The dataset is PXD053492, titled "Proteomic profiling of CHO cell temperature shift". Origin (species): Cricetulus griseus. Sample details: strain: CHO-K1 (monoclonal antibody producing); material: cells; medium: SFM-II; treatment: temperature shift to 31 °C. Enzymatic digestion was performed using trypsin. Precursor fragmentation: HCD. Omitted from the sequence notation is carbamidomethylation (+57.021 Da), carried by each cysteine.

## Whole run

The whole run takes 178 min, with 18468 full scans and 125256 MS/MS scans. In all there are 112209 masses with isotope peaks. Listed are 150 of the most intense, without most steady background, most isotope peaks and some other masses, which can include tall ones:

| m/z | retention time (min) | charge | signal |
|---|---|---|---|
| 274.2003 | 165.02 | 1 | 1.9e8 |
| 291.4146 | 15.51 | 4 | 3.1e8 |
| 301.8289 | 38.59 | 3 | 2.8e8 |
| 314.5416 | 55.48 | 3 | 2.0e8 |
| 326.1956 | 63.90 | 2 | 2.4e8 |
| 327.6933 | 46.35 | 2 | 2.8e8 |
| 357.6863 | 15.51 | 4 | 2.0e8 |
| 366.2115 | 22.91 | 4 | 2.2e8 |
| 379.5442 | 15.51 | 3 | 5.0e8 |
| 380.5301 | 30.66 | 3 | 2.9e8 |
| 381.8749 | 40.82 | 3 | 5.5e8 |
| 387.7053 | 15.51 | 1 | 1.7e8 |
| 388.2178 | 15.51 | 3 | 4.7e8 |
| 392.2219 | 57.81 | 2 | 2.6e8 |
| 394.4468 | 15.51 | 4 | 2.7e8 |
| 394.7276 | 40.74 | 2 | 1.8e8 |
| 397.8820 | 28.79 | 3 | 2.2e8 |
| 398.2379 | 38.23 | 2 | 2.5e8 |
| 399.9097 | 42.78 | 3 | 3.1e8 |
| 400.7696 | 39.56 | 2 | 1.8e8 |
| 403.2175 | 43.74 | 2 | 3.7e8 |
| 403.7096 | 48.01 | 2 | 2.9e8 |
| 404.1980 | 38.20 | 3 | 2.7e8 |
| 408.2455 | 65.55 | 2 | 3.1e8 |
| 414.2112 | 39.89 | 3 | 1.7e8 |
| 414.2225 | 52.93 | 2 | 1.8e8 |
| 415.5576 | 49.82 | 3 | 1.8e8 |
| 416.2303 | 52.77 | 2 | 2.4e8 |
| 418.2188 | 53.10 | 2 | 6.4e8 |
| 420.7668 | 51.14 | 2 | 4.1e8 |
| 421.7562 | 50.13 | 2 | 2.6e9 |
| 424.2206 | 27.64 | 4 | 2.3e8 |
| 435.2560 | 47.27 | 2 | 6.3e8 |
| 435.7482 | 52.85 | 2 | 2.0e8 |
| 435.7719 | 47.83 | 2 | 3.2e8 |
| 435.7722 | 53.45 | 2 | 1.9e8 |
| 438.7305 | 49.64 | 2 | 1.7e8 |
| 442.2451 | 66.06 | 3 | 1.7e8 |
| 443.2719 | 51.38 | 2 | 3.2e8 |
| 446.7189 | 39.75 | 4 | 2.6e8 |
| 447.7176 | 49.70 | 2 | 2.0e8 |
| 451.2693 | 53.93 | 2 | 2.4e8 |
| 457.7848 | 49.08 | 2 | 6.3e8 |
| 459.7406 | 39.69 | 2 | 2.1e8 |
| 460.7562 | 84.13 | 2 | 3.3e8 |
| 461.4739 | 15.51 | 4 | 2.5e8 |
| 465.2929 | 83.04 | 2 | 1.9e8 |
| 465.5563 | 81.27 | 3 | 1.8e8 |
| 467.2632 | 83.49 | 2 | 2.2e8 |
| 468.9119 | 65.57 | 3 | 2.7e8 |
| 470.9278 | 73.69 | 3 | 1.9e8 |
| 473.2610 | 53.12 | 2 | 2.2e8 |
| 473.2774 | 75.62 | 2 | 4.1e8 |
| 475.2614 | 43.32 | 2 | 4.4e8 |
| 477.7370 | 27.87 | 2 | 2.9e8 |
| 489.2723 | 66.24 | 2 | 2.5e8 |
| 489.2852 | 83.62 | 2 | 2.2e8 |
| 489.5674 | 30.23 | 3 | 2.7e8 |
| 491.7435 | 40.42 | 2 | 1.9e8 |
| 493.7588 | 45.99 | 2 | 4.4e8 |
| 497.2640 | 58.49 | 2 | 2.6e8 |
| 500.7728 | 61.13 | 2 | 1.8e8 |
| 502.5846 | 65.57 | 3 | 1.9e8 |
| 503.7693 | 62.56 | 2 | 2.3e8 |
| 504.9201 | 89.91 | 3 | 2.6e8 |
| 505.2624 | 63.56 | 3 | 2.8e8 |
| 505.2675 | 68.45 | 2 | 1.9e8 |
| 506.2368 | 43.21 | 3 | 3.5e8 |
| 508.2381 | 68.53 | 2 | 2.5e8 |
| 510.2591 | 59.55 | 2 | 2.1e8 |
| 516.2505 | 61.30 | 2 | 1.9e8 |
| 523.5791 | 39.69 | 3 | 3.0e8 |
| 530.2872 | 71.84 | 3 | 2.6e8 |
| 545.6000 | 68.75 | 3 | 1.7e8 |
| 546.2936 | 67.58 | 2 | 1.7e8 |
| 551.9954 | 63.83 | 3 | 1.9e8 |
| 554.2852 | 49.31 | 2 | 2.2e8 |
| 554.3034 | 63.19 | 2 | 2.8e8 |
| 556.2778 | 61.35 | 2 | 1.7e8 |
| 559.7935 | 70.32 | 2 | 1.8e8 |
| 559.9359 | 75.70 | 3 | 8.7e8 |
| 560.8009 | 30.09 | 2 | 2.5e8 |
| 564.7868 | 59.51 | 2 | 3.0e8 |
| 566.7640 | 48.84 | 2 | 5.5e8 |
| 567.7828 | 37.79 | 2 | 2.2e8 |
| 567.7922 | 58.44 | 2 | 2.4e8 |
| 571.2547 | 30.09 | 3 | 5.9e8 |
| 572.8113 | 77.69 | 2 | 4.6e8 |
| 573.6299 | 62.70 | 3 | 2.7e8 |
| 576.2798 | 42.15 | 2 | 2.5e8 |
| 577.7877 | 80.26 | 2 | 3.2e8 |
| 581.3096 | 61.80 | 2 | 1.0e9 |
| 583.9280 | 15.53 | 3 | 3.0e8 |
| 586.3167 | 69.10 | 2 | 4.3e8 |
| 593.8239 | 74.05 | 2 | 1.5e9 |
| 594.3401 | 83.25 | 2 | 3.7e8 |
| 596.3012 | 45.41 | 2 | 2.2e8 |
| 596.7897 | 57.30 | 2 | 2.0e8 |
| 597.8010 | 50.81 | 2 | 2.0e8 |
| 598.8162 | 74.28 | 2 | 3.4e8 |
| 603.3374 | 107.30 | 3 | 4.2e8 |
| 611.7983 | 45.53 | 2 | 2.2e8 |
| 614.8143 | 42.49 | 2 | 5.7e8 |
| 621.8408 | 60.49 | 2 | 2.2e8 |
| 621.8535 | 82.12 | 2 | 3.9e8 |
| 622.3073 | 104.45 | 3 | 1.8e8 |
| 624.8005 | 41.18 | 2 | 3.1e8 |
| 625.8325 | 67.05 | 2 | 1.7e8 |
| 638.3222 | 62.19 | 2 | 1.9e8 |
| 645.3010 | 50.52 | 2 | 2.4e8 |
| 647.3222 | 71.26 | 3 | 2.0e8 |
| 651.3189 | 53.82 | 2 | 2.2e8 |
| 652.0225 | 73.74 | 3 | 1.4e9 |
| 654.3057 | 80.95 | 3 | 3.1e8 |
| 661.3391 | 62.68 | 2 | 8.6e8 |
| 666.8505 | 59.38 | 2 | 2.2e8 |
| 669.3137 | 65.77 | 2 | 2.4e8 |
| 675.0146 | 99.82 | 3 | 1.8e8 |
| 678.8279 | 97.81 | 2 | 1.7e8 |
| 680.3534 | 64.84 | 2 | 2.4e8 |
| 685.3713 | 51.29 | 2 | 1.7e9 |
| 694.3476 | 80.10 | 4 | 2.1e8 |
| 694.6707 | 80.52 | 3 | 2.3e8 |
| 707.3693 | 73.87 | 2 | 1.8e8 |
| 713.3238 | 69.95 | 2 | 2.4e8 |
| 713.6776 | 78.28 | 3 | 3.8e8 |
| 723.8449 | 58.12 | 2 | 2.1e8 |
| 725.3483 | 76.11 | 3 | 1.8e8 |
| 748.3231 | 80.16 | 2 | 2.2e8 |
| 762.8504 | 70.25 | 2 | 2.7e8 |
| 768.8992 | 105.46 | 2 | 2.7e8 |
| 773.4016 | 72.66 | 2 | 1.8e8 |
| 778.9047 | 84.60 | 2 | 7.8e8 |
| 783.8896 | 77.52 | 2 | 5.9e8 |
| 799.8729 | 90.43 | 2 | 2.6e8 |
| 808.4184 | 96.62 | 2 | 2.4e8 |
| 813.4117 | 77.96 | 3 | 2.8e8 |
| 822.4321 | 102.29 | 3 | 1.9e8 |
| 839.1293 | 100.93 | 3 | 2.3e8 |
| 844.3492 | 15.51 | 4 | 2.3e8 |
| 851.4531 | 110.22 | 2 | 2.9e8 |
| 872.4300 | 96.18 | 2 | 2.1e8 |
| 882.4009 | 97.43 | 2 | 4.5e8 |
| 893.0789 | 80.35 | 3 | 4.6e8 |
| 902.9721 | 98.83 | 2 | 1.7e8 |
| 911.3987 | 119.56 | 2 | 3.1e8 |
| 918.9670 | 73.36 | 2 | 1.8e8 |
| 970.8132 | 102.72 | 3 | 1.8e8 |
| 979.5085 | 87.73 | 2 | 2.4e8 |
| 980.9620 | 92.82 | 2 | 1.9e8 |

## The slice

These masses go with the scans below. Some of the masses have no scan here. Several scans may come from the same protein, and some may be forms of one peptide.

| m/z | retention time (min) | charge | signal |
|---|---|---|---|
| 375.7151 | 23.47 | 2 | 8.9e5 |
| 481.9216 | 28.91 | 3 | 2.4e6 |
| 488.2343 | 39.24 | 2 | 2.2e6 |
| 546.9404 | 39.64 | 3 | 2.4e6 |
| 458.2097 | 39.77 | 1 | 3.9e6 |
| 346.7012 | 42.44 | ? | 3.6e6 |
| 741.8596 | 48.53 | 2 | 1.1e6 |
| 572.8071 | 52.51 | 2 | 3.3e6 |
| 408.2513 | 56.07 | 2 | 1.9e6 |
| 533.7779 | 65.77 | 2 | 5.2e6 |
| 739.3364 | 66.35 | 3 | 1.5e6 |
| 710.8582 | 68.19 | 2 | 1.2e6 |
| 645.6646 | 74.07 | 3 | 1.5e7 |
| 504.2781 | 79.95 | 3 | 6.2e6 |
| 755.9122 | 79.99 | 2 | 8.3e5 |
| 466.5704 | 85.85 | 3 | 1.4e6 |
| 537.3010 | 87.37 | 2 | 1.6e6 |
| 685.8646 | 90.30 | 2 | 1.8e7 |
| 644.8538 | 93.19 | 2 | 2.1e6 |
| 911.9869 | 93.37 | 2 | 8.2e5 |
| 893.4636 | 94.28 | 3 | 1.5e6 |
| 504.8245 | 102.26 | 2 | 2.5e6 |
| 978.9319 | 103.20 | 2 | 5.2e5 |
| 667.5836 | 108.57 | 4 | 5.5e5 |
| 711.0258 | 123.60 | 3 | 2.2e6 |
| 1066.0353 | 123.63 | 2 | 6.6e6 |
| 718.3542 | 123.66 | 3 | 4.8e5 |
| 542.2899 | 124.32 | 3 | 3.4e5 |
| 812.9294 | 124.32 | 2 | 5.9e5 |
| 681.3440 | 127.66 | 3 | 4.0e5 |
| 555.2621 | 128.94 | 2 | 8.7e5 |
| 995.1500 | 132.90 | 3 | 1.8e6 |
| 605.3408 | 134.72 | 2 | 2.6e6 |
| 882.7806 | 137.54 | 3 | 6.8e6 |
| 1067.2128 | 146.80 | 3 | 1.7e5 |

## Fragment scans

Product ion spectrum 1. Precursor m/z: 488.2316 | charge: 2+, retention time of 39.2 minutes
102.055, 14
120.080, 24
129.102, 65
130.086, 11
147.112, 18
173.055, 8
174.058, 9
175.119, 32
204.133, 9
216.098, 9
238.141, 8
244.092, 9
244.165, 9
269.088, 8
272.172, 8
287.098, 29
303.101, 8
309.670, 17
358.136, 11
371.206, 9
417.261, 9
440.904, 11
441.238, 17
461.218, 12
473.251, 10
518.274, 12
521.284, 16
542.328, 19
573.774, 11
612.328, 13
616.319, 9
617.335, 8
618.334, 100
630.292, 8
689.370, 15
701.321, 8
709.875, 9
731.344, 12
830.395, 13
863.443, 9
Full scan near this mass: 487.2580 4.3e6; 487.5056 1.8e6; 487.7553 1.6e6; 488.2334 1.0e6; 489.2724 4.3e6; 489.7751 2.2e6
Sequences that fit:
  DGNAPFAQR - 0.99
From: Cytochrome c oxidase assembly factor 3 (LOC100761465, G3HLY8)
Marked peaks:
* 175.119 = y1 +R
* 521.284 = y4 +FAQ
* 618.334 = y5 +P
* 309.670 = y5(2+)
* 689.370 = y6 +A
* 173.055 = b2 +DG
* 287.098 = b3 +N
* 358.136 = b4 +A
* 269.088 = b3-H2O
* 120.080 = imm(F)

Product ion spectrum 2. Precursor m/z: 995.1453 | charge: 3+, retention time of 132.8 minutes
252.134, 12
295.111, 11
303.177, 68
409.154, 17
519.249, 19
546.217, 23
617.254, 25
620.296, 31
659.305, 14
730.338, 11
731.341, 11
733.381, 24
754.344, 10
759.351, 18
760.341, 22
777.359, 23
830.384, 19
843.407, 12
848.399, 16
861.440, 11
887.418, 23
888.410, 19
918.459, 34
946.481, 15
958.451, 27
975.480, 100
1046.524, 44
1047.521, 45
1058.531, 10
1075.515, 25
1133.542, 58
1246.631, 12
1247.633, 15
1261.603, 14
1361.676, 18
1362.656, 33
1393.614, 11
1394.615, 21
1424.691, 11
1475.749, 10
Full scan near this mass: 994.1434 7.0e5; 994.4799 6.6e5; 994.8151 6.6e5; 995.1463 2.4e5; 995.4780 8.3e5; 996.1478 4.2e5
Sequences that fit:
  EIELENDLQSLQFYSVENGDCLLVR - 0.60
From: Tubulin-specific chaperone E (Tbce, A0A8C2MZP0), if the peptide is right
Marked peaks:
* 946.481 = y8
* 1075.515 = y9 +E
* 1261.603 = y11 +SV
* 1424.691 = y12 +Y
* 1362.656 = y23-NH3(2+)
Likely interfering peptide: YMNPATVAPDAFDIIDLSAGGQLTTDQR (3+), giving b2 295.111, y2 303.177, b3 409.154, y4 519.249, y5 620.296, y6 733.381, b7 777.359, b8 848.399, y7 861.440, y8 918.459, y9 975.480, y10 1046.524, y12 1246.631, b13 1393.614

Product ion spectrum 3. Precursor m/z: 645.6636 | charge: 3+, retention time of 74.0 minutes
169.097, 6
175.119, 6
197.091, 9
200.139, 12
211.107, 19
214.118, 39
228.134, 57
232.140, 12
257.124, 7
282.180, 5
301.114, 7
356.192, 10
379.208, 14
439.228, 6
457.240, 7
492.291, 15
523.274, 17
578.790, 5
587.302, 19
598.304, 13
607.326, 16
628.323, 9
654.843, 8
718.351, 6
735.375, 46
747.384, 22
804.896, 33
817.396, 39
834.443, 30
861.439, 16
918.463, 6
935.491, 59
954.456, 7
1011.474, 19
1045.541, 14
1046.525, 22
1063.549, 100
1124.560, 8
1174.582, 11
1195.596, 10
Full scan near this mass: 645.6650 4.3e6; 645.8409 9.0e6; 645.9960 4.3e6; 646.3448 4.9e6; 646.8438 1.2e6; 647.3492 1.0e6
Sequences that fit:
  VNIDGGAIALGHPLGASGCR - 0.99
From: Acetyl-CoA acetyltransferase, cytosolic (LOC100760000, G3HGP4)
Marked peaks:
* 175.119 = y1 +R
* 817.396 = y8
* 954.456 = y9 +H
* 1011.474 = y10 +G
* 1124.560 = y11 +L
* 1195.596 = y12 +A
* 598.304 = y12(2+)
* 654.843 = y13(2+) +I
* 747.384 = y16(2+) +GGA
* 804.896 = y17(2+) +D
* 861.439 = y18(2+) +I
* 918.463 = y19(2+) +N
* 214.118 = b2 +VN
* 197.091 = b2-NH3
* 301.114 = internal DGGA
Likely interfering peptide: VQQTVQDLFGR (2+), giving b2 228.134, y2 232.140, b3 356.192, y3 379.208, b4 457.240, y4 492.291, y6 735.375, y7 834.443, y8 935.491, y9 1063.549

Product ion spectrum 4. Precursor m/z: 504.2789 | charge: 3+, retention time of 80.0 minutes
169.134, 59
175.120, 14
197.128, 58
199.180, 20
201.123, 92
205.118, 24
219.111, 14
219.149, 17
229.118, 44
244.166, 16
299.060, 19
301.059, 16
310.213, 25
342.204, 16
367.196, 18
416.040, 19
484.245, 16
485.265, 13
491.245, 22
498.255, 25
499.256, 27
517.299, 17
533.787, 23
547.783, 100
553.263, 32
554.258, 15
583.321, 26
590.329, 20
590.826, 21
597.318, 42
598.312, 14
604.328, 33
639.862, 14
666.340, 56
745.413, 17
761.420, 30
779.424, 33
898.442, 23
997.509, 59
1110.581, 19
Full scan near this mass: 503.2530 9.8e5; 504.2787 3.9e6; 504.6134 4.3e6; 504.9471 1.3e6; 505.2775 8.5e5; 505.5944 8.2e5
Sequences that fit:
  AGHFDKEIVPVLVS - 0.85
From: Acetyl-CoA acetyltransferase, cytosolic (LOC100760000, G3HGP4)
Marked peaks:
* 205.118 = y2 +VS
* 898.442 = b8
* 997.509 = b9 +V
* 499.256 = b9(2+)
* 547.783 = b10(2+) +P
* 597.318 = b11(2+) +V
* 310.213 = internal IVP
* 342.204 = internal EIV

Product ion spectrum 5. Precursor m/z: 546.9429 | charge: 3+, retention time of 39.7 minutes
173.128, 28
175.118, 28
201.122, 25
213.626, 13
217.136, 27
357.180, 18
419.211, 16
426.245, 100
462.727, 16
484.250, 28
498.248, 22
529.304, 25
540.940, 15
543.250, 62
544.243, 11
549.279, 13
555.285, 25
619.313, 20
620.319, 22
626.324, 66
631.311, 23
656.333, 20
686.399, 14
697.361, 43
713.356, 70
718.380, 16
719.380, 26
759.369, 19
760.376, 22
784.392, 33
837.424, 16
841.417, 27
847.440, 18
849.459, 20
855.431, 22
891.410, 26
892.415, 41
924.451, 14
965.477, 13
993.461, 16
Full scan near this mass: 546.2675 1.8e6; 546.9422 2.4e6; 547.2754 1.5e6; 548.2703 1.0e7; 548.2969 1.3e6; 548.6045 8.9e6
Sequences that fit:
  RADAELGAGTAAEPGPR - 0.99
From: Exosome complex component RRP46 (Exosc5, A0A8C2MBR6)
Marked peaks:
* 175.118 = y1 +R
* 426.245 = y4 +PGP
* 213.626 = y4(2+)
* 555.285 = y5 +E
* 626.324 = y6 +A
* 697.361 = y7 +A
* 855.431 = y9 +GT
* 543.250 = b5
* 656.333 = b6 +L
* 713.356 = b7 +G
* 357.180 = b7(2+)
* 784.392 = b8 +A
* 841.417 = b9 +G
* 837.424 = y9-H2O
* 419.211 = y9-H2O(2+)
* 965.477 = y11-H2O
* 924.451 = b10-H2O
* 462.727 = b10-H2O(2+)
* 498.248 = b11-H2O(2+)
* 540.940 = prec-H2O(3+)

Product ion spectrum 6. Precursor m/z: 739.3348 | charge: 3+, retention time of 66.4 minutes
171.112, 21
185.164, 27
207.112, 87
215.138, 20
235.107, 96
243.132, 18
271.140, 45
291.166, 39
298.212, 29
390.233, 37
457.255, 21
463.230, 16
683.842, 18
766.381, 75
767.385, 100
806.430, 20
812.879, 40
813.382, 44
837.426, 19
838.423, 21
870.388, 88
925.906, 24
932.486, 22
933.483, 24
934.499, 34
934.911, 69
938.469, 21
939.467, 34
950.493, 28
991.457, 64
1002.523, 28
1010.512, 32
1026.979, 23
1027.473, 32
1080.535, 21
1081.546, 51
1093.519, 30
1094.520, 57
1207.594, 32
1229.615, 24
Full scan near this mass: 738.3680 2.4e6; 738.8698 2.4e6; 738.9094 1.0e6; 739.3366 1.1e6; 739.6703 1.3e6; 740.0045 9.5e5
Sequences that fit:
  YALEDGSDDDGKSCSLIVGSK - 0.90
From: Tubulin-specific chaperone E (Tbce, A0A8C2MZP0)
Marked peaks:
* 291.166 = y3 +GSK
* 390.233 = y4 +V
* 950.493 = y9
* 812.879 = y16(2+)
* 870.388 = y17(2+) +D
* 934.911 = y18(2+) +E
* 991.457 = y19(2+) +L
* 1026.979 = y20(2+) +A
* 235.107 = b2 +YA
* 932.486 = y9-H2O
* 933.483 = y9-NH3
* 925.906 = y18-H2O(2+)
* 207.112 = a2
* 215.138 = internal LE-CO
* 243.132 = internal LE
* 813.382 = y16(2+) isotope
* 1027.473 = y20(2+) isotope
Likely interfering peptide: LLAVAATAPPDAPNR (2+), giving b3 298.212, y4 457.255, y7 766.381, y8 837.426, y9 938.469, y11 1080.535

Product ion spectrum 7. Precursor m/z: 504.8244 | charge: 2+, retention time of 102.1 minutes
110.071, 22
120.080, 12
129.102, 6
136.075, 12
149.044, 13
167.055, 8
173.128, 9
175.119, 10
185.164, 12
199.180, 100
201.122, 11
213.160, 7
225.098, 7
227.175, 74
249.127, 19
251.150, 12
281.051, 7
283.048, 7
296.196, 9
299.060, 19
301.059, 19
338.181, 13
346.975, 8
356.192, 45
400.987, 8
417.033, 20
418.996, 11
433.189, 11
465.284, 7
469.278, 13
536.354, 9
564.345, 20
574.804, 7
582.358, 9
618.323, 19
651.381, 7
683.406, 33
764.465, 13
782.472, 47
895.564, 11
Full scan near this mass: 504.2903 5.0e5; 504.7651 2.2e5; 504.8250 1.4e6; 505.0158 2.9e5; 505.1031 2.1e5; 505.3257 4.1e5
Sequences that fit:
  ILVTLLHSL - 0.99
From: Acetyl-CoA acetyltransferase, cytosolic (LOC100760000, G3HGP4)
Marked peaks:
* 356.192 = y3 +HSL
* 469.278 = y4 +L
* 582.358 = y5 +L
* 683.406 = y6 +T
* 782.472 = y7 +V
* 895.564 = y8 +L
* 227.175 = b2 +IL
* 201.122 = y2-H2O
* 338.181 = y3-H2O
* 564.345 = y5-H2O
* 764.465 = y7-H2O
* 199.180 = a2
* 185.164 = internal LV-CO
* 213.160 = internal LV
* 225.098 = internal HS
* 251.150 = internal LH
* 465.284 = internal TLLH
* 110.071 = imm(H)

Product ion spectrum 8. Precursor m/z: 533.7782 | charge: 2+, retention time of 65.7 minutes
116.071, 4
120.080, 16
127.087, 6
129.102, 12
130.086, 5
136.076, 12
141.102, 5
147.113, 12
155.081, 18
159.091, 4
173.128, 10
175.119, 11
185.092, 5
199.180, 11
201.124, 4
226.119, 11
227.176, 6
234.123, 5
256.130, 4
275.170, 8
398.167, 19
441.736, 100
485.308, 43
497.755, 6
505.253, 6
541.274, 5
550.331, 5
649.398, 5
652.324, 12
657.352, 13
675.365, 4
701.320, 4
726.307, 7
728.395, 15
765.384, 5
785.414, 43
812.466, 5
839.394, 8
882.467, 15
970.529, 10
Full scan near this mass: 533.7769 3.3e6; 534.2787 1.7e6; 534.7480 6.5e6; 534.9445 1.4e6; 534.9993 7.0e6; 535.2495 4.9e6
Sequences that fit:
  (+42.01)-AAPGAGDPLGAK - 0.99
From: Cytochrome c oxidase assembly factor 3 (LOC100761465, G3HLY8)
Marked peaks:
* 147.113 = y1 +K
* 275.170 = y3 +GA
* 485.308 = y5 +PL
* 657.352 = y7 +GD
* 728.395 = y8 +A
* 785.414 = y9 +G
* 882.467 = y10 +P
* 441.736 = y10(2+)
* 185.092 = b2 +(+42.01)-AA
* 129.102 = y1-H2O
* 130.086 = y1-NH3
* 201.124 = y2-NH3
* 127.087 = internal PG-CO
* 155.081 = internal PG
* 226.119 = internal APG
* 398.167 = internal PGAGD

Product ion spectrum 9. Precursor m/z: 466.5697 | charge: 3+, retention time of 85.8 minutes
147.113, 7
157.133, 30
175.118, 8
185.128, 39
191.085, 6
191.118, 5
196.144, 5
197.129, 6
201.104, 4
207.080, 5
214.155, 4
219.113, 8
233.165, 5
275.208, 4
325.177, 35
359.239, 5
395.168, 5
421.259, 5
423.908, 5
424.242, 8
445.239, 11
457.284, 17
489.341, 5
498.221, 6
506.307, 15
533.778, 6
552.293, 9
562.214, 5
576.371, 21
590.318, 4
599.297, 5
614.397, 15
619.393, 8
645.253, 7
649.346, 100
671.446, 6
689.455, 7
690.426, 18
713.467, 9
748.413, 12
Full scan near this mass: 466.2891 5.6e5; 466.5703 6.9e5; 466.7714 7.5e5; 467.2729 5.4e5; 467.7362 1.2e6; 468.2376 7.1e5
Sequences that fit:
  M(+15.99)ALDDM(+15.99)ISTLKK - 0.90
From: T-complex protein 1 subunit gamma (Cct3, G3HG83)
Marked peaks:
* 147.113 = y1 +K
* 275.208 = y2 +K
* 489.341 = y4 +TL
* 576.371 = y5 +S
* 689.455 = y6 +I
* 533.778 = y9(2+) +DDM(+15.99)
* 590.318 = y10(2+) +L
* 562.214 = b5
* 671.446 = y6-H2O
* 498.221 = b5-CH4SO
* 645.253 = b6-CH4SO
* 191.085 = a2
* 445.239 = prec-CH4SO(3+)
Likely interfering peptide: ALVPMFVR (2+), giving y1 175.118, b2 185.128, y3 421.259, y4 552.293, y5 649.346, y6 748.413

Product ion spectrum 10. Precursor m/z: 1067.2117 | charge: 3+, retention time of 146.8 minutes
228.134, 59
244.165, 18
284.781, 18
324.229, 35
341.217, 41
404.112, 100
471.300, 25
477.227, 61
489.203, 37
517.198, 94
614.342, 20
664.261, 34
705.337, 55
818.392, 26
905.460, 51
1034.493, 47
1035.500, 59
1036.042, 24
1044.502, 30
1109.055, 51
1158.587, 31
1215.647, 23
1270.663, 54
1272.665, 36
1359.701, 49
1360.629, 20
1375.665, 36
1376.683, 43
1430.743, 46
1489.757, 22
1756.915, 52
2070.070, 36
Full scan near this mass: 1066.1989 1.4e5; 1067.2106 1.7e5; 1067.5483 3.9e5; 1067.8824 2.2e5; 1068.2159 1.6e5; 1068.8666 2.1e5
Sequences that fit:
  NLLSSWDEVILIAEQLNNLESLDLSENK - 0.90
From: Tubulin-specific chaperone E (Tbce, A0A8C2MZP0)
Marked peaks:
* 477.227 = y4
* 705.337 = y6 +DL
* 905.460 = y8 +SL
* 1034.493 = y9 +E
* 1375.665 = y12 +NNL
* 228.134 = b2 +NL
* 341.217 = b3 +L
* 1044.502 = b9
* 1270.663 = b11 +IL
* 1035.500 = y9 isotope

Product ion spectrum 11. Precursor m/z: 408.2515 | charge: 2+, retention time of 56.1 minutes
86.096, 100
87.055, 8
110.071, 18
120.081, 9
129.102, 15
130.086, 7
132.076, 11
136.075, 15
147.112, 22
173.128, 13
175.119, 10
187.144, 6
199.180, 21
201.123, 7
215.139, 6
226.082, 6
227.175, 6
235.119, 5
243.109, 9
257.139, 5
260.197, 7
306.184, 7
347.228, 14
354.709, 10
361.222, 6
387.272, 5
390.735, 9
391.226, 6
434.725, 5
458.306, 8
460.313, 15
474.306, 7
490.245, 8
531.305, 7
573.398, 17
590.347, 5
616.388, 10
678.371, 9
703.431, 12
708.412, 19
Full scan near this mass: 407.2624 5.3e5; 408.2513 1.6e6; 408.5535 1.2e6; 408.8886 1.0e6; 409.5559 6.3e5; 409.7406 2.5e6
Sequences that fit:
  NQLLSLK - 0.99
From: Tubulin-specific chaperone E (Tbce, A0A8C2MZP0)
Marked peaks:
* 147.112 = y1 +K
* 260.197 = y2 +L
* 347.228 = y3 +S
* 460.313 = y4 +L
* 573.398 = y5 +L
* 243.109 = b2 +NQ
* 129.102 = y1-H2O
* 130.086 = y1-NH3
* 226.082 = b2-NH3
* 87.055 = a1
* 173.128 = internal LS-CO
* 199.180 = internal LL-CO
* 201.123 = internal LS
* 227.175 = internal LL
* 86.096 = imm(L/I)

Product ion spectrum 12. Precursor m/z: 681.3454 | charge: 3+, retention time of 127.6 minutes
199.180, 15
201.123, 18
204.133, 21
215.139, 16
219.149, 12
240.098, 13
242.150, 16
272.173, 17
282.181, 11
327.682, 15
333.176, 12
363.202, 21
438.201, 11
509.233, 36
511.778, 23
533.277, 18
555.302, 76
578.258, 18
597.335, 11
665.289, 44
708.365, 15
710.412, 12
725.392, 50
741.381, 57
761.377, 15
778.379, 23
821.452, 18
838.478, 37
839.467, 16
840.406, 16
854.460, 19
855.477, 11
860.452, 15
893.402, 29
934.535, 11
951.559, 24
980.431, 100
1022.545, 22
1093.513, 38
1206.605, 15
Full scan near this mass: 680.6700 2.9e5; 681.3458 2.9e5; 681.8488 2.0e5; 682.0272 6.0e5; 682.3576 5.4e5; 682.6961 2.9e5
Sequences that fit:
  SLSDPKPLSPTAEESAKER - 0.30
  GAIEGQFETKYERLSTGR - 0.05
Different peptides fit this precursor.
From: Protein bassoon isoform X2 (Bsn, A0A9J7GXF9), if the peptide is right
Marked peaks (top candidate):
* 201.123 = b2 +SL
* 725.392 = b7
* 363.202 = b7(2+)
* 838.478 = b8 +L
* 1022.545 = b10 +SP
* 511.778 = b10(2+)
* 708.365 = b7-NH3
* 821.452 = b8-NH3
* 761.377 = b15-H2O(2+)

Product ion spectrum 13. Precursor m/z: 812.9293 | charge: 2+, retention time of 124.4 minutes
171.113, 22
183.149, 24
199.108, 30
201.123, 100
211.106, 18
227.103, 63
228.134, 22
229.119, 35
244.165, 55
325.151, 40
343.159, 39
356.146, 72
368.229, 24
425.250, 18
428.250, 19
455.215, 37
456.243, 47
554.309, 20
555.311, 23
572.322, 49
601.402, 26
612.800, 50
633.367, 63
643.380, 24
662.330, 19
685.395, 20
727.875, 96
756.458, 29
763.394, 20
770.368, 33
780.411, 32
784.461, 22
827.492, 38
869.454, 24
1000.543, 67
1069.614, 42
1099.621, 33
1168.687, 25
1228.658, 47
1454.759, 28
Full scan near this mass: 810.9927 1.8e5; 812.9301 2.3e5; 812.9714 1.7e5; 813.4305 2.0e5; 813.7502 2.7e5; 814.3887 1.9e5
Sequences that fit:
  VAPEEVSEVIFGHVL - 0.99
From: Acetyl-CoA acetyltransferase, cytosolic (LOC100760000, G3HGP4)
Marked peaks:
* 368.229 = y3 +HVL
* 425.250 = y4 +G
* 572.322 = y5 +F
* 685.395 = y6 +I
* 784.461 = y7 +V
* 1000.543 = y9 +SE
* 1099.621 = y10 +V
* 1228.658 = y11 +E
* 1454.759 = y13 +PE
* 727.875 = y13(2+)
* 763.394 = y14(2+) +A
* 171.113 = b2 +VA
* 356.146 = internal PEE
* 455.215 = internal PEEV

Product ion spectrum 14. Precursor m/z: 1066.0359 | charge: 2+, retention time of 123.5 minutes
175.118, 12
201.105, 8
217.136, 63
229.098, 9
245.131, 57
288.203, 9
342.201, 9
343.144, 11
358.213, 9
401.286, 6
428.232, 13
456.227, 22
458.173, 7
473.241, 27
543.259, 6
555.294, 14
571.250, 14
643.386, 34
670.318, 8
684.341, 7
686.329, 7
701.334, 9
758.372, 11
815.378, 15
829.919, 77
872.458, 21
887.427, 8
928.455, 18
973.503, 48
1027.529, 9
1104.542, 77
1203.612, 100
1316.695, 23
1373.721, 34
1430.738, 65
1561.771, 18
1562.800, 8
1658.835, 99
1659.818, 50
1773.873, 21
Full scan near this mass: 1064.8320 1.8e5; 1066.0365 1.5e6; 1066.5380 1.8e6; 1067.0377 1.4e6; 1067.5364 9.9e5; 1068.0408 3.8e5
Sequences that fit:
  MLLDPMGGIVMTNDGNAILR - 0.99
From: T-complex protein 1 subunit gamma (Cct3, G3HG83)
Marked peaks:
* 175.118 = y1 +R
* 288.203 = y2 +L
* 401.286 = y3 +I
* 643.386 = y6 +GNA
* 872.458 = y8 +ND
* 973.503 = y9 +T
* 1104.542 = y10 +M
* 1203.612 = y11 +V
* 1316.695 = y12 +I
* 1373.721 = y13 +G
* 1430.738 = y14 +G
* 1561.771 = y15 +M
* 1658.835 = y16 +P
* 829.919 = y16(2+)
* 1773.873 = y17 +D
* 887.427 = y17(2+)
* 245.131 = b2 +ML
* 358.213 = b3 +L
* 473.241 = b4 +D
* 701.334 = b6 +PM
* 815.378 = b8 +GG
* 928.455 = b9 +I
* 1027.529 = b10 +V
* 217.136 = a2
* 201.105 = internal PM-CO
* 229.098 = internal PM
* 342.201 = internal LLD
* 343.144 = internal PMGG
* 456.227 = internal PMGGI
* 555.294 = internal PMGGIV

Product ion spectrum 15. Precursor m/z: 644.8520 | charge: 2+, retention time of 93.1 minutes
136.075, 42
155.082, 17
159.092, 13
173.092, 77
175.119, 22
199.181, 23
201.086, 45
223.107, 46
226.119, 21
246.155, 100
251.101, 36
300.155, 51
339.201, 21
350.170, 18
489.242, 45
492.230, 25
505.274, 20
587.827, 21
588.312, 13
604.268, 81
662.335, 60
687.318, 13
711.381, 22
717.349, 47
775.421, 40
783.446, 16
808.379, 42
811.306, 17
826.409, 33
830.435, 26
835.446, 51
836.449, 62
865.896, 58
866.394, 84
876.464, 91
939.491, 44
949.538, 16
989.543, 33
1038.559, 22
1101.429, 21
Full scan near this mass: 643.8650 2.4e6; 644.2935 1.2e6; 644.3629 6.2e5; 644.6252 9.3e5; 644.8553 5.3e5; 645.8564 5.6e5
Sequences that fit:
  ADLLTLGLSEEK - 0.90
From: COMM domain-containing protein (Commd7, A0A8C2LDB8)
Marked peaks:
* 492.230 = y4
* 662.335 = y6 +GL
* 775.421 = y7 +L
* 876.464 = y8 +T
* 989.543 = y9 +L
* 300.155 = b3 +ADL

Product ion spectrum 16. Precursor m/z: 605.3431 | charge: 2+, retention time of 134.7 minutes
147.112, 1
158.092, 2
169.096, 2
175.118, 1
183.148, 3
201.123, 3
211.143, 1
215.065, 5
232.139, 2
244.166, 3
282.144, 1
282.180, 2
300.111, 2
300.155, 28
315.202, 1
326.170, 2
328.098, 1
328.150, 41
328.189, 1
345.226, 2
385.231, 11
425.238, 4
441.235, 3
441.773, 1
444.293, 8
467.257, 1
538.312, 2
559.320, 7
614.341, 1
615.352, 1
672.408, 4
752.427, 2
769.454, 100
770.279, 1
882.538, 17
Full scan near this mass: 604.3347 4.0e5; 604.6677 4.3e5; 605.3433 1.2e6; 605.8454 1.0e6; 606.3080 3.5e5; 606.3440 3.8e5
Sequences that fit:
  (+42.01)-GDILPLDVIGR - 0.99
From: Tubulin-specific chaperone E (Tbce, A0A8C2MZP0)
Marked peaks:
* 175.118 = y1 +R
* 232.139 = y2 +G
* 345.226 = y3 +I
* 444.293 = y4 +V
* 559.320 = y5 +D
* 672.408 = y6 +L
* 769.454 = y7 +P
* 385.231 = y7(2+)
* 882.538 = y8 +L
* 441.773 = y8(2+)
* 215.065 = b2 +(+42.01)-GD
* 328.150 = b3 +I
* 441.235 = b4 +L
* 158.092 = y1-NH3
* 328.189 = y6-NH3(2+)
* 752.427 = y7-NH3
* 300.155 = a3
* 183.148 = internal LP-CO
* 211.143 = internal LP
* 326.170 = internal PLD
* 425.238 = internal PLDV

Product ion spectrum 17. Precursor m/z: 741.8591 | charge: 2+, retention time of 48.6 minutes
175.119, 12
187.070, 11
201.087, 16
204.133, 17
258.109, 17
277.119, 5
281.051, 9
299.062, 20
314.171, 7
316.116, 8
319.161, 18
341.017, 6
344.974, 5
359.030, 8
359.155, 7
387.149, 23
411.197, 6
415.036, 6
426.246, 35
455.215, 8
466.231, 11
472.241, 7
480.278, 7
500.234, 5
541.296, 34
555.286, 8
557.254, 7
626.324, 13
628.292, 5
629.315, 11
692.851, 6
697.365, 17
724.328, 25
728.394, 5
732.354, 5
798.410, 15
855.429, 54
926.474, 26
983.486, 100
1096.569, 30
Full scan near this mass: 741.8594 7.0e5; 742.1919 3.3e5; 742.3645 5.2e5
Against scan 5, the neutral mass is about 156.10 Da lighter. The peaks in common include that scan's y1, y4, y5, y6, y7 and y9. Shifted by that mass: that scan's b5 to 387.149 (b4 here), b6 to 500.234 (b5 here), b7 to 557.254 (b6 here), b8 to 628.292 (b7 here).
Sequences that fit:
  ADAELGAGTAAEPGPR - 0.99
From: Exosome complex component RRP46 (Exosc5, A0A8C2MBR6)
Marked peaks:
* 175.119 = y1 +R
* 426.246 = y4 +PGP
* 555.286 = y5 +E
* 626.324 = y6 +A
* 697.365 = y7 +A
* 798.410 = y8 +T
* 855.429 = y9 +G
* 926.474 = y10 +A
* 983.486 = y11 +G
* 1096.569 = y12 +L
* 187.070 = b2 +AD
* 258.109 = b3 +A
* 387.149 = b4 +E
* 500.234 = b5 +L
* 557.254 = b6 +G
* 628.292 = b7 +A
* 359.155 = a4
* 472.241 = a5
* 201.087 = internal AE
* 314.171 = internal AEL

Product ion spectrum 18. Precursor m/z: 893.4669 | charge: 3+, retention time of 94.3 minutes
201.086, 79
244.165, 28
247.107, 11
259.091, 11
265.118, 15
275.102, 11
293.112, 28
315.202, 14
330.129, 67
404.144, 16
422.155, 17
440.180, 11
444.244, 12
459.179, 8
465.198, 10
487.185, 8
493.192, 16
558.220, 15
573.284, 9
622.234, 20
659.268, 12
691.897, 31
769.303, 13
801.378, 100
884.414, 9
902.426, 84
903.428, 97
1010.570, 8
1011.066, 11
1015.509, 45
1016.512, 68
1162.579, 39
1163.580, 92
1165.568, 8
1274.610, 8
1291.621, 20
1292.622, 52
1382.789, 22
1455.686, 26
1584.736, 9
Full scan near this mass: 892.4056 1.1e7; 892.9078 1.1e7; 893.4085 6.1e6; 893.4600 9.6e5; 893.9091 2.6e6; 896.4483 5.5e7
Sequences that fit:
  DTGPATDPTGTPALPPLGATNLHPIPR via the M+1 peak - 0.55
From: Perilipin-4 (Plin4, A0A3L7HKZ8), if the peptide is right
Marked peaks:
* 1382.789 = y13
* 691.897 = y13(2+)
* 1010.570 = y20(2+)
* 1011.066 = y20(2+) isotope

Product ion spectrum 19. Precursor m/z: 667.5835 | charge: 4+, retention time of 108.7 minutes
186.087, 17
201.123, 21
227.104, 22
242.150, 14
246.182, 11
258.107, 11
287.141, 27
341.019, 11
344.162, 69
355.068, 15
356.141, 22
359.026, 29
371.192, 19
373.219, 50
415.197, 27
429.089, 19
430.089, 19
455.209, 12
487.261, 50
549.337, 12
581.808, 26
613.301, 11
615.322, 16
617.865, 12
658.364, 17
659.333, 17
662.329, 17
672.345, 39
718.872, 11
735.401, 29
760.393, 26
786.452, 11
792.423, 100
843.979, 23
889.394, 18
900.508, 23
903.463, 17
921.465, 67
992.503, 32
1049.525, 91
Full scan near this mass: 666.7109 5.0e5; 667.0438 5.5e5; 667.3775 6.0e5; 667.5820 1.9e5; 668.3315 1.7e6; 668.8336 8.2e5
Sequences that fit:
  VAPEEVSEVIFGHVLTAGCGQNPTR - 0.60
From: Acetyl-CoA acetyltransferase, cytosolic (LOC100760000, G3HGP4), if the peptide is right
Marked peaks:
* 373.219 = y3 +PTR
* 487.261 = y4 +N
* 615.322 = y5 +Q
* 672.345 = y6 +G
* 889.394 = y8 +GC

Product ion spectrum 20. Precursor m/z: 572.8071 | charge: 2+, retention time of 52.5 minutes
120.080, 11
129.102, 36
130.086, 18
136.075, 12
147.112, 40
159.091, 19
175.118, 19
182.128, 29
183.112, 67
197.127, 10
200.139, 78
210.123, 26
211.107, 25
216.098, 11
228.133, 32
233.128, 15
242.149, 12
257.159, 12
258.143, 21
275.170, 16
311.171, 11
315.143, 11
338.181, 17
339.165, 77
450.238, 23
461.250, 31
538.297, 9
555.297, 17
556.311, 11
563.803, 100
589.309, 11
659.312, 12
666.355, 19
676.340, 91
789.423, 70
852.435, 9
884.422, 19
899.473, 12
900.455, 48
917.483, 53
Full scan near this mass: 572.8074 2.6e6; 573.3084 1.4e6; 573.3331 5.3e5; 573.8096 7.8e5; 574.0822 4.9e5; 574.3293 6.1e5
Sequences that fit:
  QVQLSQWQK - 0.99
From: Cytochrome c oxidase assembly factor 3 (LOC100761465, G3HLY8)
Marked peaks:
* 147.112 = y1 +K
* 275.170 = y2 +Q
* 461.250 = y3 +W
* 589.309 = y4 +Q
* 676.340 = y5 +S
* 789.423 = y6 +L
* 917.483 = y7 +Q
* 228.133 = b2 +QV
* 556.311 = b5 +QLS
* 129.102 = y1-H2O
* 130.086 = y1-NH3
* 257.159 = y2-H2O
* 258.143 = y2-NH3
* 659.312 = y5-NH3
* 899.473 = y7-H2O
* 900.455 = y7-NH3
* 450.238 = y7-H2O(2+)
* 210.123 = b2-H2O
* 211.107 = b2-NH3
* 338.181 = b3-H2O
* 339.165 = b3-NH3
* 538.297 = b5-H2O
* 666.355 = b6-H2O
* 852.435 = b7-H2O
* 200.139 = a2
* 563.803 = prec-H2O(2+)
* 216.098 = internal SQ
* 242.149 = internal QL
* 315.143 = internal QW
* 159.091 = imm(W)

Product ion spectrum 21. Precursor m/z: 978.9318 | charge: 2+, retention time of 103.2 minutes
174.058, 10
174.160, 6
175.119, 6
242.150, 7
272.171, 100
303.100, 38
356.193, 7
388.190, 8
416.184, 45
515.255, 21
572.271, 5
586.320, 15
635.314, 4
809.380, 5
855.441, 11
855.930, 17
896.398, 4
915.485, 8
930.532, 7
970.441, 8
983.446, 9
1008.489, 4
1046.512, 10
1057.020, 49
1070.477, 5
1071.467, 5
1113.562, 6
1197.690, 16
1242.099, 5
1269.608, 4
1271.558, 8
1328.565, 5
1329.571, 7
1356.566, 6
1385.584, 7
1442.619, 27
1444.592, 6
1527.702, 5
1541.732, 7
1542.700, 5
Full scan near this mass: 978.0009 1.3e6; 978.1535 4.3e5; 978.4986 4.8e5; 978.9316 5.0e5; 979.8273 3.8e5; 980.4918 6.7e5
Sequences that fit:
  (+42.01)-MELVGGGGGSSSSSSFTDPR - 0.99
From: F-box only protein 22 (Fbxo22, G3H0C8)
Marked peaks:
* 175.119 = y1 +R
* 272.171 = y2 +P
* 635.314 = y5 +FTD
* 809.380 = y7 +SS
* 896.398 = y8 +S
* 983.446 = y9 +S
* 1070.477 = y10 +S
* 1271.558 = y13 +GGS
* 1328.565 = y14 +G
* 1385.584 = y15 +G
* 1442.619 = y16 +G
* 174.058 = b1 +(+42.01)-M
* 303.100 = b2 +E
* 416.184 = b3 +L
* 515.255 = b4 +V
* 572.271 = b5 +G
* 388.190 = a3
* 1329.571 = y14 isotope

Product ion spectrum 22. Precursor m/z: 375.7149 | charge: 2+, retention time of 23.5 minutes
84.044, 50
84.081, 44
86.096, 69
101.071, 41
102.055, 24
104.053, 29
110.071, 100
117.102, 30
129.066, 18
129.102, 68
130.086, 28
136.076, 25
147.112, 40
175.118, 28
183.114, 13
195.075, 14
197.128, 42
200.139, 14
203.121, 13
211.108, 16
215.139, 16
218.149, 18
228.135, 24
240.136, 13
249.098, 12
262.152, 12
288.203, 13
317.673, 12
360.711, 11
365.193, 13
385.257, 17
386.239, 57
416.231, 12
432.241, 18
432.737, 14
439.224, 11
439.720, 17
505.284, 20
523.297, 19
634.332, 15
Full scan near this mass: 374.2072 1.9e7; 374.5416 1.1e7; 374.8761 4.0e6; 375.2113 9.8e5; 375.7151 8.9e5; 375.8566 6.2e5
Sequences that fit:
  VQHPAAK - 0.90
From: T-complex protein 1 subunit gamma (Cct3, G3HG83)
Marked peaks:
* 147.112 = y1 +K
* 218.149 = y2 +A
* 386.239 = y4 +PA
* 523.297 = y5 +H
* 262.152 = y5(2+)
* 228.135 = b2 +VQ
* 365.193 = b3 +H
* 129.102 = y1-H2O
* 130.086 = y1-NH3
* 634.332 = y6-NH3
* 211.108 = b2-NH3
* 200.139 = a2
* 84.044 = imm(Q-NH3)
* 84.081 = imm(K-NH3)
* 101.071 = imm(Q)
* 110.071 = imm(H)

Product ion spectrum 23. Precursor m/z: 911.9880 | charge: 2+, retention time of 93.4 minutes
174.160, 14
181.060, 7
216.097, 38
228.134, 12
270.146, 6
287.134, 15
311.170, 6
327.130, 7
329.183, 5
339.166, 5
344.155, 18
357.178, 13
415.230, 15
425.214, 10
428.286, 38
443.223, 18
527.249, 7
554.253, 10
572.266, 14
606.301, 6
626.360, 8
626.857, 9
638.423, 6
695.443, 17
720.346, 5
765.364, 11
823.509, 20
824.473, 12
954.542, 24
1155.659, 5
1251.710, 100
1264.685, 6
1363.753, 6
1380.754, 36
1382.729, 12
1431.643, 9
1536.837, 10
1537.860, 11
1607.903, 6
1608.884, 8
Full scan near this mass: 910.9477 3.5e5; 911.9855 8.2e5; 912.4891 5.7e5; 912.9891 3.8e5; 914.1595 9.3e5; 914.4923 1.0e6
Sequences that fit:
  SQAGVEPSIMGAGPIPAIK - 0.99
From: Acetyl-CoA acetyltransferase, cytosolic (LOC100760000, G3HGP4)
Marked peaks:
* 428.286 = y4
* 638.423 = y6 +PI
* 695.443 = y7 +G
* 823.509 = y9 +GA
* 954.542 = y10 +M
* 1251.710 = y13 +PSI
* 626.360 = y13(2+)
* 1380.754 = y14 +E
* 1536.837 = y16 +GV
* 216.097 = b2 +SQ
* 287.134 = b3 +A
* 344.155 = b4 +G
* 443.223 = b5 +V
* 572.266 = b6 +E
* 327.130 = b4-NH3
* 425.214 = b5-H2O
* 554.253 = b6-H2O
* 415.230 = a5
* 228.134 = internal AGV
* 357.178 = internal AGVE
* 626.857 = y13(2+) isotope

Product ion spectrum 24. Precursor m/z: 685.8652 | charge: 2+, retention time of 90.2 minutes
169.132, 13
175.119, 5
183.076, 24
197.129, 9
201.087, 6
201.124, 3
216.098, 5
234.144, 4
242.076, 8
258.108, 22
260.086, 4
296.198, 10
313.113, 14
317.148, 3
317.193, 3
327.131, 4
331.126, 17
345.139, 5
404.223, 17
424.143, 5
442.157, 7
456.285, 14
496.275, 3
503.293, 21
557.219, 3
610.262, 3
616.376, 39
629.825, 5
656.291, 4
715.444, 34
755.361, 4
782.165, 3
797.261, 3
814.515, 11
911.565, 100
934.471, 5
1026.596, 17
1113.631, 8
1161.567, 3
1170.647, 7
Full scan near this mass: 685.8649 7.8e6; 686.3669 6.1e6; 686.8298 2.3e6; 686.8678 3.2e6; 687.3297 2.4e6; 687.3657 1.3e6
Sequences that fit:
  (+42.01)-SAGSDPVVIVSAAR - 0.99
From: Acetyl-CoA acetyltransferase, cytosolic (LOC100760000, G3HGP4)
Marked peaks:
* 175.119 = y1 +R
* 317.193 = y3 +AA
* 404.223 = y4 +S
* 503.293 = y5 +V
* 616.376 = y6 +I
* 715.444 = y7 +V
* 814.515 = y8 +V
* 911.565 = y9 +P
* 456.285 = y9(2+)
* 1026.596 = y10 +D
* 1113.631 = y11 +S
* 1170.647 = y12 +G
* 201.087 = b2 +(+42.01)-SA
* 258.108 = b3 +G
* 345.139 = b4 +S
* 557.219 = b6 +DP
* 656.291 = b7 +V
* 755.361 = b8 +V
* 183.076 = b2-H2O
* 327.131 = b4-H2O
* 442.157 = b5-H2O
* 169.132 = internal PV-CO
* 197.129 = internal PV
* 216.098 = internal AGS
* 242.076 = internal GSD-H2O
* 260.086 = internal GSD
* 296.198 = internal PVV
* 331.126 = internal AGSD

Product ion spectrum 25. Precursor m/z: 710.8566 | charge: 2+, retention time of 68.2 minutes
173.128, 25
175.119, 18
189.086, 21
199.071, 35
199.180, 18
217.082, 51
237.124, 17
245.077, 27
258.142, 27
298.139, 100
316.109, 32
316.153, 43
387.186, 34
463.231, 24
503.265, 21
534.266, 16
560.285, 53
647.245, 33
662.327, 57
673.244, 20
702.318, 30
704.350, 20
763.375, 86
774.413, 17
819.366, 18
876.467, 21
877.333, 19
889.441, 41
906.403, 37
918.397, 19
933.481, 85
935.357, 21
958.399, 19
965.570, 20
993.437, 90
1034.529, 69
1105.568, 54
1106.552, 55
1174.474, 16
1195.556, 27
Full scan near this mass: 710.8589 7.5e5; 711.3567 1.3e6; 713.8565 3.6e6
Sequences that fit:
  DTVATGLTGAANMAK - 0.99
From: Perilipin-4 (Plin4, A0A3L7HKZ8)
Marked peaks:
* 463.231 = y4
* 534.266 = y5 +A
* 662.327 = y7 +GA
* 763.375 = y8 +T
* 876.467 = y9 +L
* 933.481 = y10 +G
* 1034.529 = y11 +T
* 1105.568 = y12 +A
* 217.082 = b2 +DT
* 316.153 = b3 +V
* 387.186 = b4 +A
* 199.071 = b2-H2O
* 298.139 = b3-H2O
* 189.086 = a2

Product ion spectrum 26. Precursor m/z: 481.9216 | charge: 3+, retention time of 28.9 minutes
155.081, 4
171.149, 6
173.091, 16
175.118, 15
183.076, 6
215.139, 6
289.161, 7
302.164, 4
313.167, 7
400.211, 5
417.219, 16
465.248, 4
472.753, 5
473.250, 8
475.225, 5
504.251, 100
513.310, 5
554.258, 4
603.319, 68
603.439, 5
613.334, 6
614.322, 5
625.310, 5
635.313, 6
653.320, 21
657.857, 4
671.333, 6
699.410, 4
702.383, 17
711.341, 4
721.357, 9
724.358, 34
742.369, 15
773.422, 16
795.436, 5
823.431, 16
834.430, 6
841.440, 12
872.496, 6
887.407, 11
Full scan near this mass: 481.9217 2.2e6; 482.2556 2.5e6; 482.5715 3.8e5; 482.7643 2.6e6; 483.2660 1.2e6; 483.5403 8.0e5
Sequences that fit:
  EAQDKVAVVSQNR - 0.99
From: Acetyl-CoA acetyltransferase, cytosolic (LOC100760000, G3HGP4)
Marked peaks:
* 175.118 = y1 +R
* 289.161 = y2 +N
* 417.219 = y3 +Q
* 504.251 = y4 +S
* 603.319 = y5 +V
* 302.164 = y5(2+)
* 702.383 = y6 +V
* 773.422 = y7 +A
* 872.496 = y8 +V
* 657.857 = y12(2+)
* 671.333 = b6
* 742.369 = b7 +A
* 841.440 = b8 +V
* 613.334 = y11-H2O(2+)
* 183.076 = b2-H2O
* 554.258 = b5-H2O
* 653.320 = b6-H2O
* 724.358 = b7-H2O
* 823.431 = b8-H2O
* 173.091 = a2

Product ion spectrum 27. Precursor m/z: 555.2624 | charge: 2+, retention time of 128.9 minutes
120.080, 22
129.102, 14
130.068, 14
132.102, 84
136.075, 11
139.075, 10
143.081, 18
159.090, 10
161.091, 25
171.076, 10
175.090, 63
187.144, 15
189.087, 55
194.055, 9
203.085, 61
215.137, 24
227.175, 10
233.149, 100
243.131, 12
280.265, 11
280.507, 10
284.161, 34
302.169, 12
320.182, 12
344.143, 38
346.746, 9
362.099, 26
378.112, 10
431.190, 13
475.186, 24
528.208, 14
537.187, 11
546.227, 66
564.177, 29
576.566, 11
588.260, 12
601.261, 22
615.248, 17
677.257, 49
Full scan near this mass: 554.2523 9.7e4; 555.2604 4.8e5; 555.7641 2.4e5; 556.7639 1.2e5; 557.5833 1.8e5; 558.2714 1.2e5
Sequences that fit:
  MALDDMISTL - 0.99
From: T-complex protein 1 subunit gamma (Cct3, G3HG83)
Marked peaks:
* 132.102 = y1 +L
* 233.149 = y2 +T
* 320.182 = y3 +S
* 203.085 = b2 +MA
* 431.190 = b4 +LD
* 546.227 = b5 +D
* 677.257 = b6 +M
* 215.137 = y2-H2O
* 302.169 = y3-H2O
* 528.208 = b5-H2O
* 175.090 = a2
* 161.091 = internal ST-CO
* 171.076 = internal ST-H2O
* 189.087 = internal ST
* 344.143 = internal LDD
* 362.099 = internal DDM
* 475.186 = internal LDDM

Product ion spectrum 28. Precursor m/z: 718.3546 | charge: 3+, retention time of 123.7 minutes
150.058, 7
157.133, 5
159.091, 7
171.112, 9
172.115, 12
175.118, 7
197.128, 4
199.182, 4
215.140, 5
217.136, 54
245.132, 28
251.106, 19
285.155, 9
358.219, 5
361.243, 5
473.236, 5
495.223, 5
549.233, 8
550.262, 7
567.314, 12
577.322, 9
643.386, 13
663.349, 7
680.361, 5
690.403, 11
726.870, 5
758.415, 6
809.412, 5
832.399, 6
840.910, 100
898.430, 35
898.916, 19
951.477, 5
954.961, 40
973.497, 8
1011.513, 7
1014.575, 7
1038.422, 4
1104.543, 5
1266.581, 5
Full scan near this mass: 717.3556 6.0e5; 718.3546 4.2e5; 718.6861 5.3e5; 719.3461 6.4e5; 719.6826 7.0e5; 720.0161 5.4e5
Sequences that fit: not identified

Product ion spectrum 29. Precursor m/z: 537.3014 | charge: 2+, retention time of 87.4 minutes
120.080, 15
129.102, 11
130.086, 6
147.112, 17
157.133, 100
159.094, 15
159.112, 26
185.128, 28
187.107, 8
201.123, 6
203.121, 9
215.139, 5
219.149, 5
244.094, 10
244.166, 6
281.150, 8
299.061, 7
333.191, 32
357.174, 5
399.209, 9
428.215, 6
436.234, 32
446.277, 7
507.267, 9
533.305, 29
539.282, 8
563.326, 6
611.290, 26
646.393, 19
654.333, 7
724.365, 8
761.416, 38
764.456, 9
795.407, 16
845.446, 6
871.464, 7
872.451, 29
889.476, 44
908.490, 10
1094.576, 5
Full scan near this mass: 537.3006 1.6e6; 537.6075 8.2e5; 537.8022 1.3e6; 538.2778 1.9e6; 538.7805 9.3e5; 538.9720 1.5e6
Sequences that fit:
  ALQDISLWK - 0.99
From: Tubulin-specific chaperone E (Tbce, A0A8C2MZP0)
Marked peaks:
* 147.112 = y1 +K
* 333.191 = y2 +W
* 446.277 = y3 +L
* 533.305 = y4 +S
* 646.393 = y5 +I
* 761.416 = y6 +D
* 889.476 = y7 +Q
* 185.128 = b2 +AL
* 428.215 = b4 +QD
* 129.102 = y1-H2O
* 130.086 = y1-NH3
* 871.464 = y7-H2O
* 872.451 = y7-NH3
* 436.234 = y7-H2O(2+)
* 157.133 = a2
* 201.123 = internal IS
* 244.094 = internal QD
* 357.174 = internal LQD
* 159.094 = imm(W)
Likely interfering peptide: SVMAQWLAIPDHSR (3+), giving b2 187.107, y3 399.209, y5 611.290, y7 795.407, y8 908.490, y9 1094.576

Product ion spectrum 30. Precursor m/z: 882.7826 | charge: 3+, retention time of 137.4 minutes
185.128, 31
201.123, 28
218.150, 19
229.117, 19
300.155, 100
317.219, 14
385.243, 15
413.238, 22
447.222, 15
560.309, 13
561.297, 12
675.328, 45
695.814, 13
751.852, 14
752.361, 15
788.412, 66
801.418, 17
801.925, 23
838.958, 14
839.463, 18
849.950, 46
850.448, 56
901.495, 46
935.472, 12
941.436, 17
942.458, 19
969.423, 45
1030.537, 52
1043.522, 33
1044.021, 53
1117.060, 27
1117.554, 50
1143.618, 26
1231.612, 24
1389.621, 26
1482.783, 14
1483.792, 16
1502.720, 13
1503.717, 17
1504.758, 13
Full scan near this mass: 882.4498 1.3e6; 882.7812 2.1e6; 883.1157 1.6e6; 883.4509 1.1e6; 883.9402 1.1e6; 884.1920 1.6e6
Sequences that fit:
  LDFGQGSGSPVCLAQVKQVEQAVQT - 0.65
From: Protein bassoon isoform X2 (Bsn, A0A9J7GXF9), if the peptide is right
Marked peaks:
* 675.328 = y6
* 1030.537 = y9 +KQV
* 801.418 = y14(2+)
* 1043.522 = y20(2+)
* 229.117 = b2 +LD
* 1389.621 = b14
* 201.123 = a2
* 801.925 = y14(2+) isotope
* 1044.021 = y20(2+) isotope

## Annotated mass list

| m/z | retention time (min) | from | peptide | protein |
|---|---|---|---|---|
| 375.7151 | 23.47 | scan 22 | VQHPAAK | Cct3 |
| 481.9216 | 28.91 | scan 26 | EAQDKVAVVSQNR | Acetyl-CoA acetyltransferase, cytosolic (G3HGP4) |
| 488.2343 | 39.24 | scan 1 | DGNAPFAQR | Cytochrome c oxidase assembly factor 3 (G3HLY8) |
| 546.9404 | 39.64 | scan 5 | RADAELGAGTAAEPGPR | Exosc5 |
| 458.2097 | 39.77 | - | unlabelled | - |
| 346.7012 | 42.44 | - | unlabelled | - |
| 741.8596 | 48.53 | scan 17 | ADAELGAGTAAEPGPR | Exosc5 |
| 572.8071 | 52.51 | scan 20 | QVQLSQWQK | Cytochrome c oxidase assembly factor 3 (G3HLY8) |
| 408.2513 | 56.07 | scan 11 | NQLLSLK | Tbce |
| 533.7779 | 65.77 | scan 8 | (+42.01)-AAPGAGDPLGAK | Cytochrome c oxidase assembly factor 3 (G3HLY8) |
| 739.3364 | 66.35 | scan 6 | YALEDGSDDDGKSCSLIVGSK | Tbce |
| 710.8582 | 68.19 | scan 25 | DTVATGLTGAANMAK | Plin4 |
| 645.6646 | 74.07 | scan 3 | VNIDGGAIALGHPLGASGCR | Acetyl-CoA acetyltransferase, cytosolic (G3HGP4) |
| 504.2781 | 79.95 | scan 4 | AGHFDKEIVPVLVS | Acetyl-CoA acetyltransferase, cytosolic (G3HGP4) |
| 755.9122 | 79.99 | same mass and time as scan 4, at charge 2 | AGHFDKEIVPVLVS | Acetyl-CoA acetyltransferase, cytosolic (G3HGP4) |
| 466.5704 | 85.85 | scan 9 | M(+15.99)ALDDM(+15.99)ISTLKK | Cct3 |
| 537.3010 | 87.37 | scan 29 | ALQDISLWK | Tbce |
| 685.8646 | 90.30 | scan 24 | (+42.01)-SAGSDPVVIVSAAR | Acetyl-CoA acetyltransferase, cytosolic (G3HGP4) |
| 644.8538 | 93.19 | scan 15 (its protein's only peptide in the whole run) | ADLLTLGLSEEK | Commd7 (rests on one peptide) |
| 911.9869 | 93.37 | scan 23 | SQAGVEPSIMGAGPIPAIK | Acetyl-CoA acetyltransferase, cytosolic (G3HGP4) |
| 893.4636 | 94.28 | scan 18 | DTGPATDPTGTPALPPLGATNLHPIPR via the M+1 peak (uncertain) | Plin4, if the peptide is right |
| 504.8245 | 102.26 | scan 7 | ILVTLLHSL | Acetyl-CoA acetyltransferase, cytosolic (G3HGP4) |
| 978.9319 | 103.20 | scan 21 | (+42.01)-MELVGGGGGSSSSSSFTDPR | Fbxo22 |
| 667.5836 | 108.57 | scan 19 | VAPEEVSEVIFGHVLTAGCGQNPTR (uncertain) | Acetyl-CoA acetyltransferase, cytosolic (G3HGP4), if the peptide is right |
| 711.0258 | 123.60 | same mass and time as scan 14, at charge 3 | MLLDPMGGIVMTNDGNAILR | Cct3 |
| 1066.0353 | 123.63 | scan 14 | MLLDPMGGIVMTNDGNAILR | Cct3 |
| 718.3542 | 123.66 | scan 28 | unlabelled | - |
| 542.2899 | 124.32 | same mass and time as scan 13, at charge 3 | VAPEEVSEVIFGHVL | Acetyl-CoA acetyltransferase, cytosolic (G3HGP4) |
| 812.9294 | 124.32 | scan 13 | VAPEEVSEVIFGHVL | Acetyl-CoA acetyltransferase, cytosolic (G3HGP4) |
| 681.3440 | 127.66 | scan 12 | SLSDPKPLSPTAEESAKER (only a guess) | Bsn, if the peptide is right |
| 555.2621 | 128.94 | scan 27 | MALDDMISTL | Cct3 |
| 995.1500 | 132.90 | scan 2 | EIELENDLQSLQFYSVENGDCLLVR (uncertain) | Tbce, if the peptide is right |
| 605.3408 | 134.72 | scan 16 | (+42.01)-GDILPLDVIGR | Tbce |
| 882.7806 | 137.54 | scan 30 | LDFGQGSGSPVCLAQVKQVEQAVQT (uncertain) | Bsn, if the peptide is right |
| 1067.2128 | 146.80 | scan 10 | NLLSSWDEVILIAEQLNNLESLDLSENK | Tbce |

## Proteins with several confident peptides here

- Scans 1, 8 and 20: 3 peptides of Cytochrome c oxidase assembly factor 3 (LOC100761465, G3HLY8). These scans cover residues 2-22 and 40-48 of its 108 residues.
- Scans 3, 4, 7, 13, 23, 24 and 26: 7 peptides of Acetyl-CoA acetyltransferase, cytosolic (LOC100760000, G3HGP4). These scans cover residues 2-15, 47-61, 176-188, 195-208, 284-302 and 342-370 of its 397 residues. Scan 19 may belong here too.
- Scans 5 and 17: 2 peptides of Exosome complex component RRP46 (Exosc5, A0A8C2MBR6). These scans cover residues 6-22 of its 235 residues.
- Scans 6, 10, 11, 16 and 29: 5 peptides of Tubulin-specific chaperone E (Tbce, A0A8C2MZP0). These scans cover residues 2-12, 89-109, 128-136, 163-190 and 440-446 of its 524 residues. Scan 2 may belong here too.
- Scans 9, 14, 22 and 27: 4 peptides of T-complex protein 1 subunit gamma (Cct3, G3HG83). These scans cover residues 49-68, 72-78 and 128-139 of its 545 residues.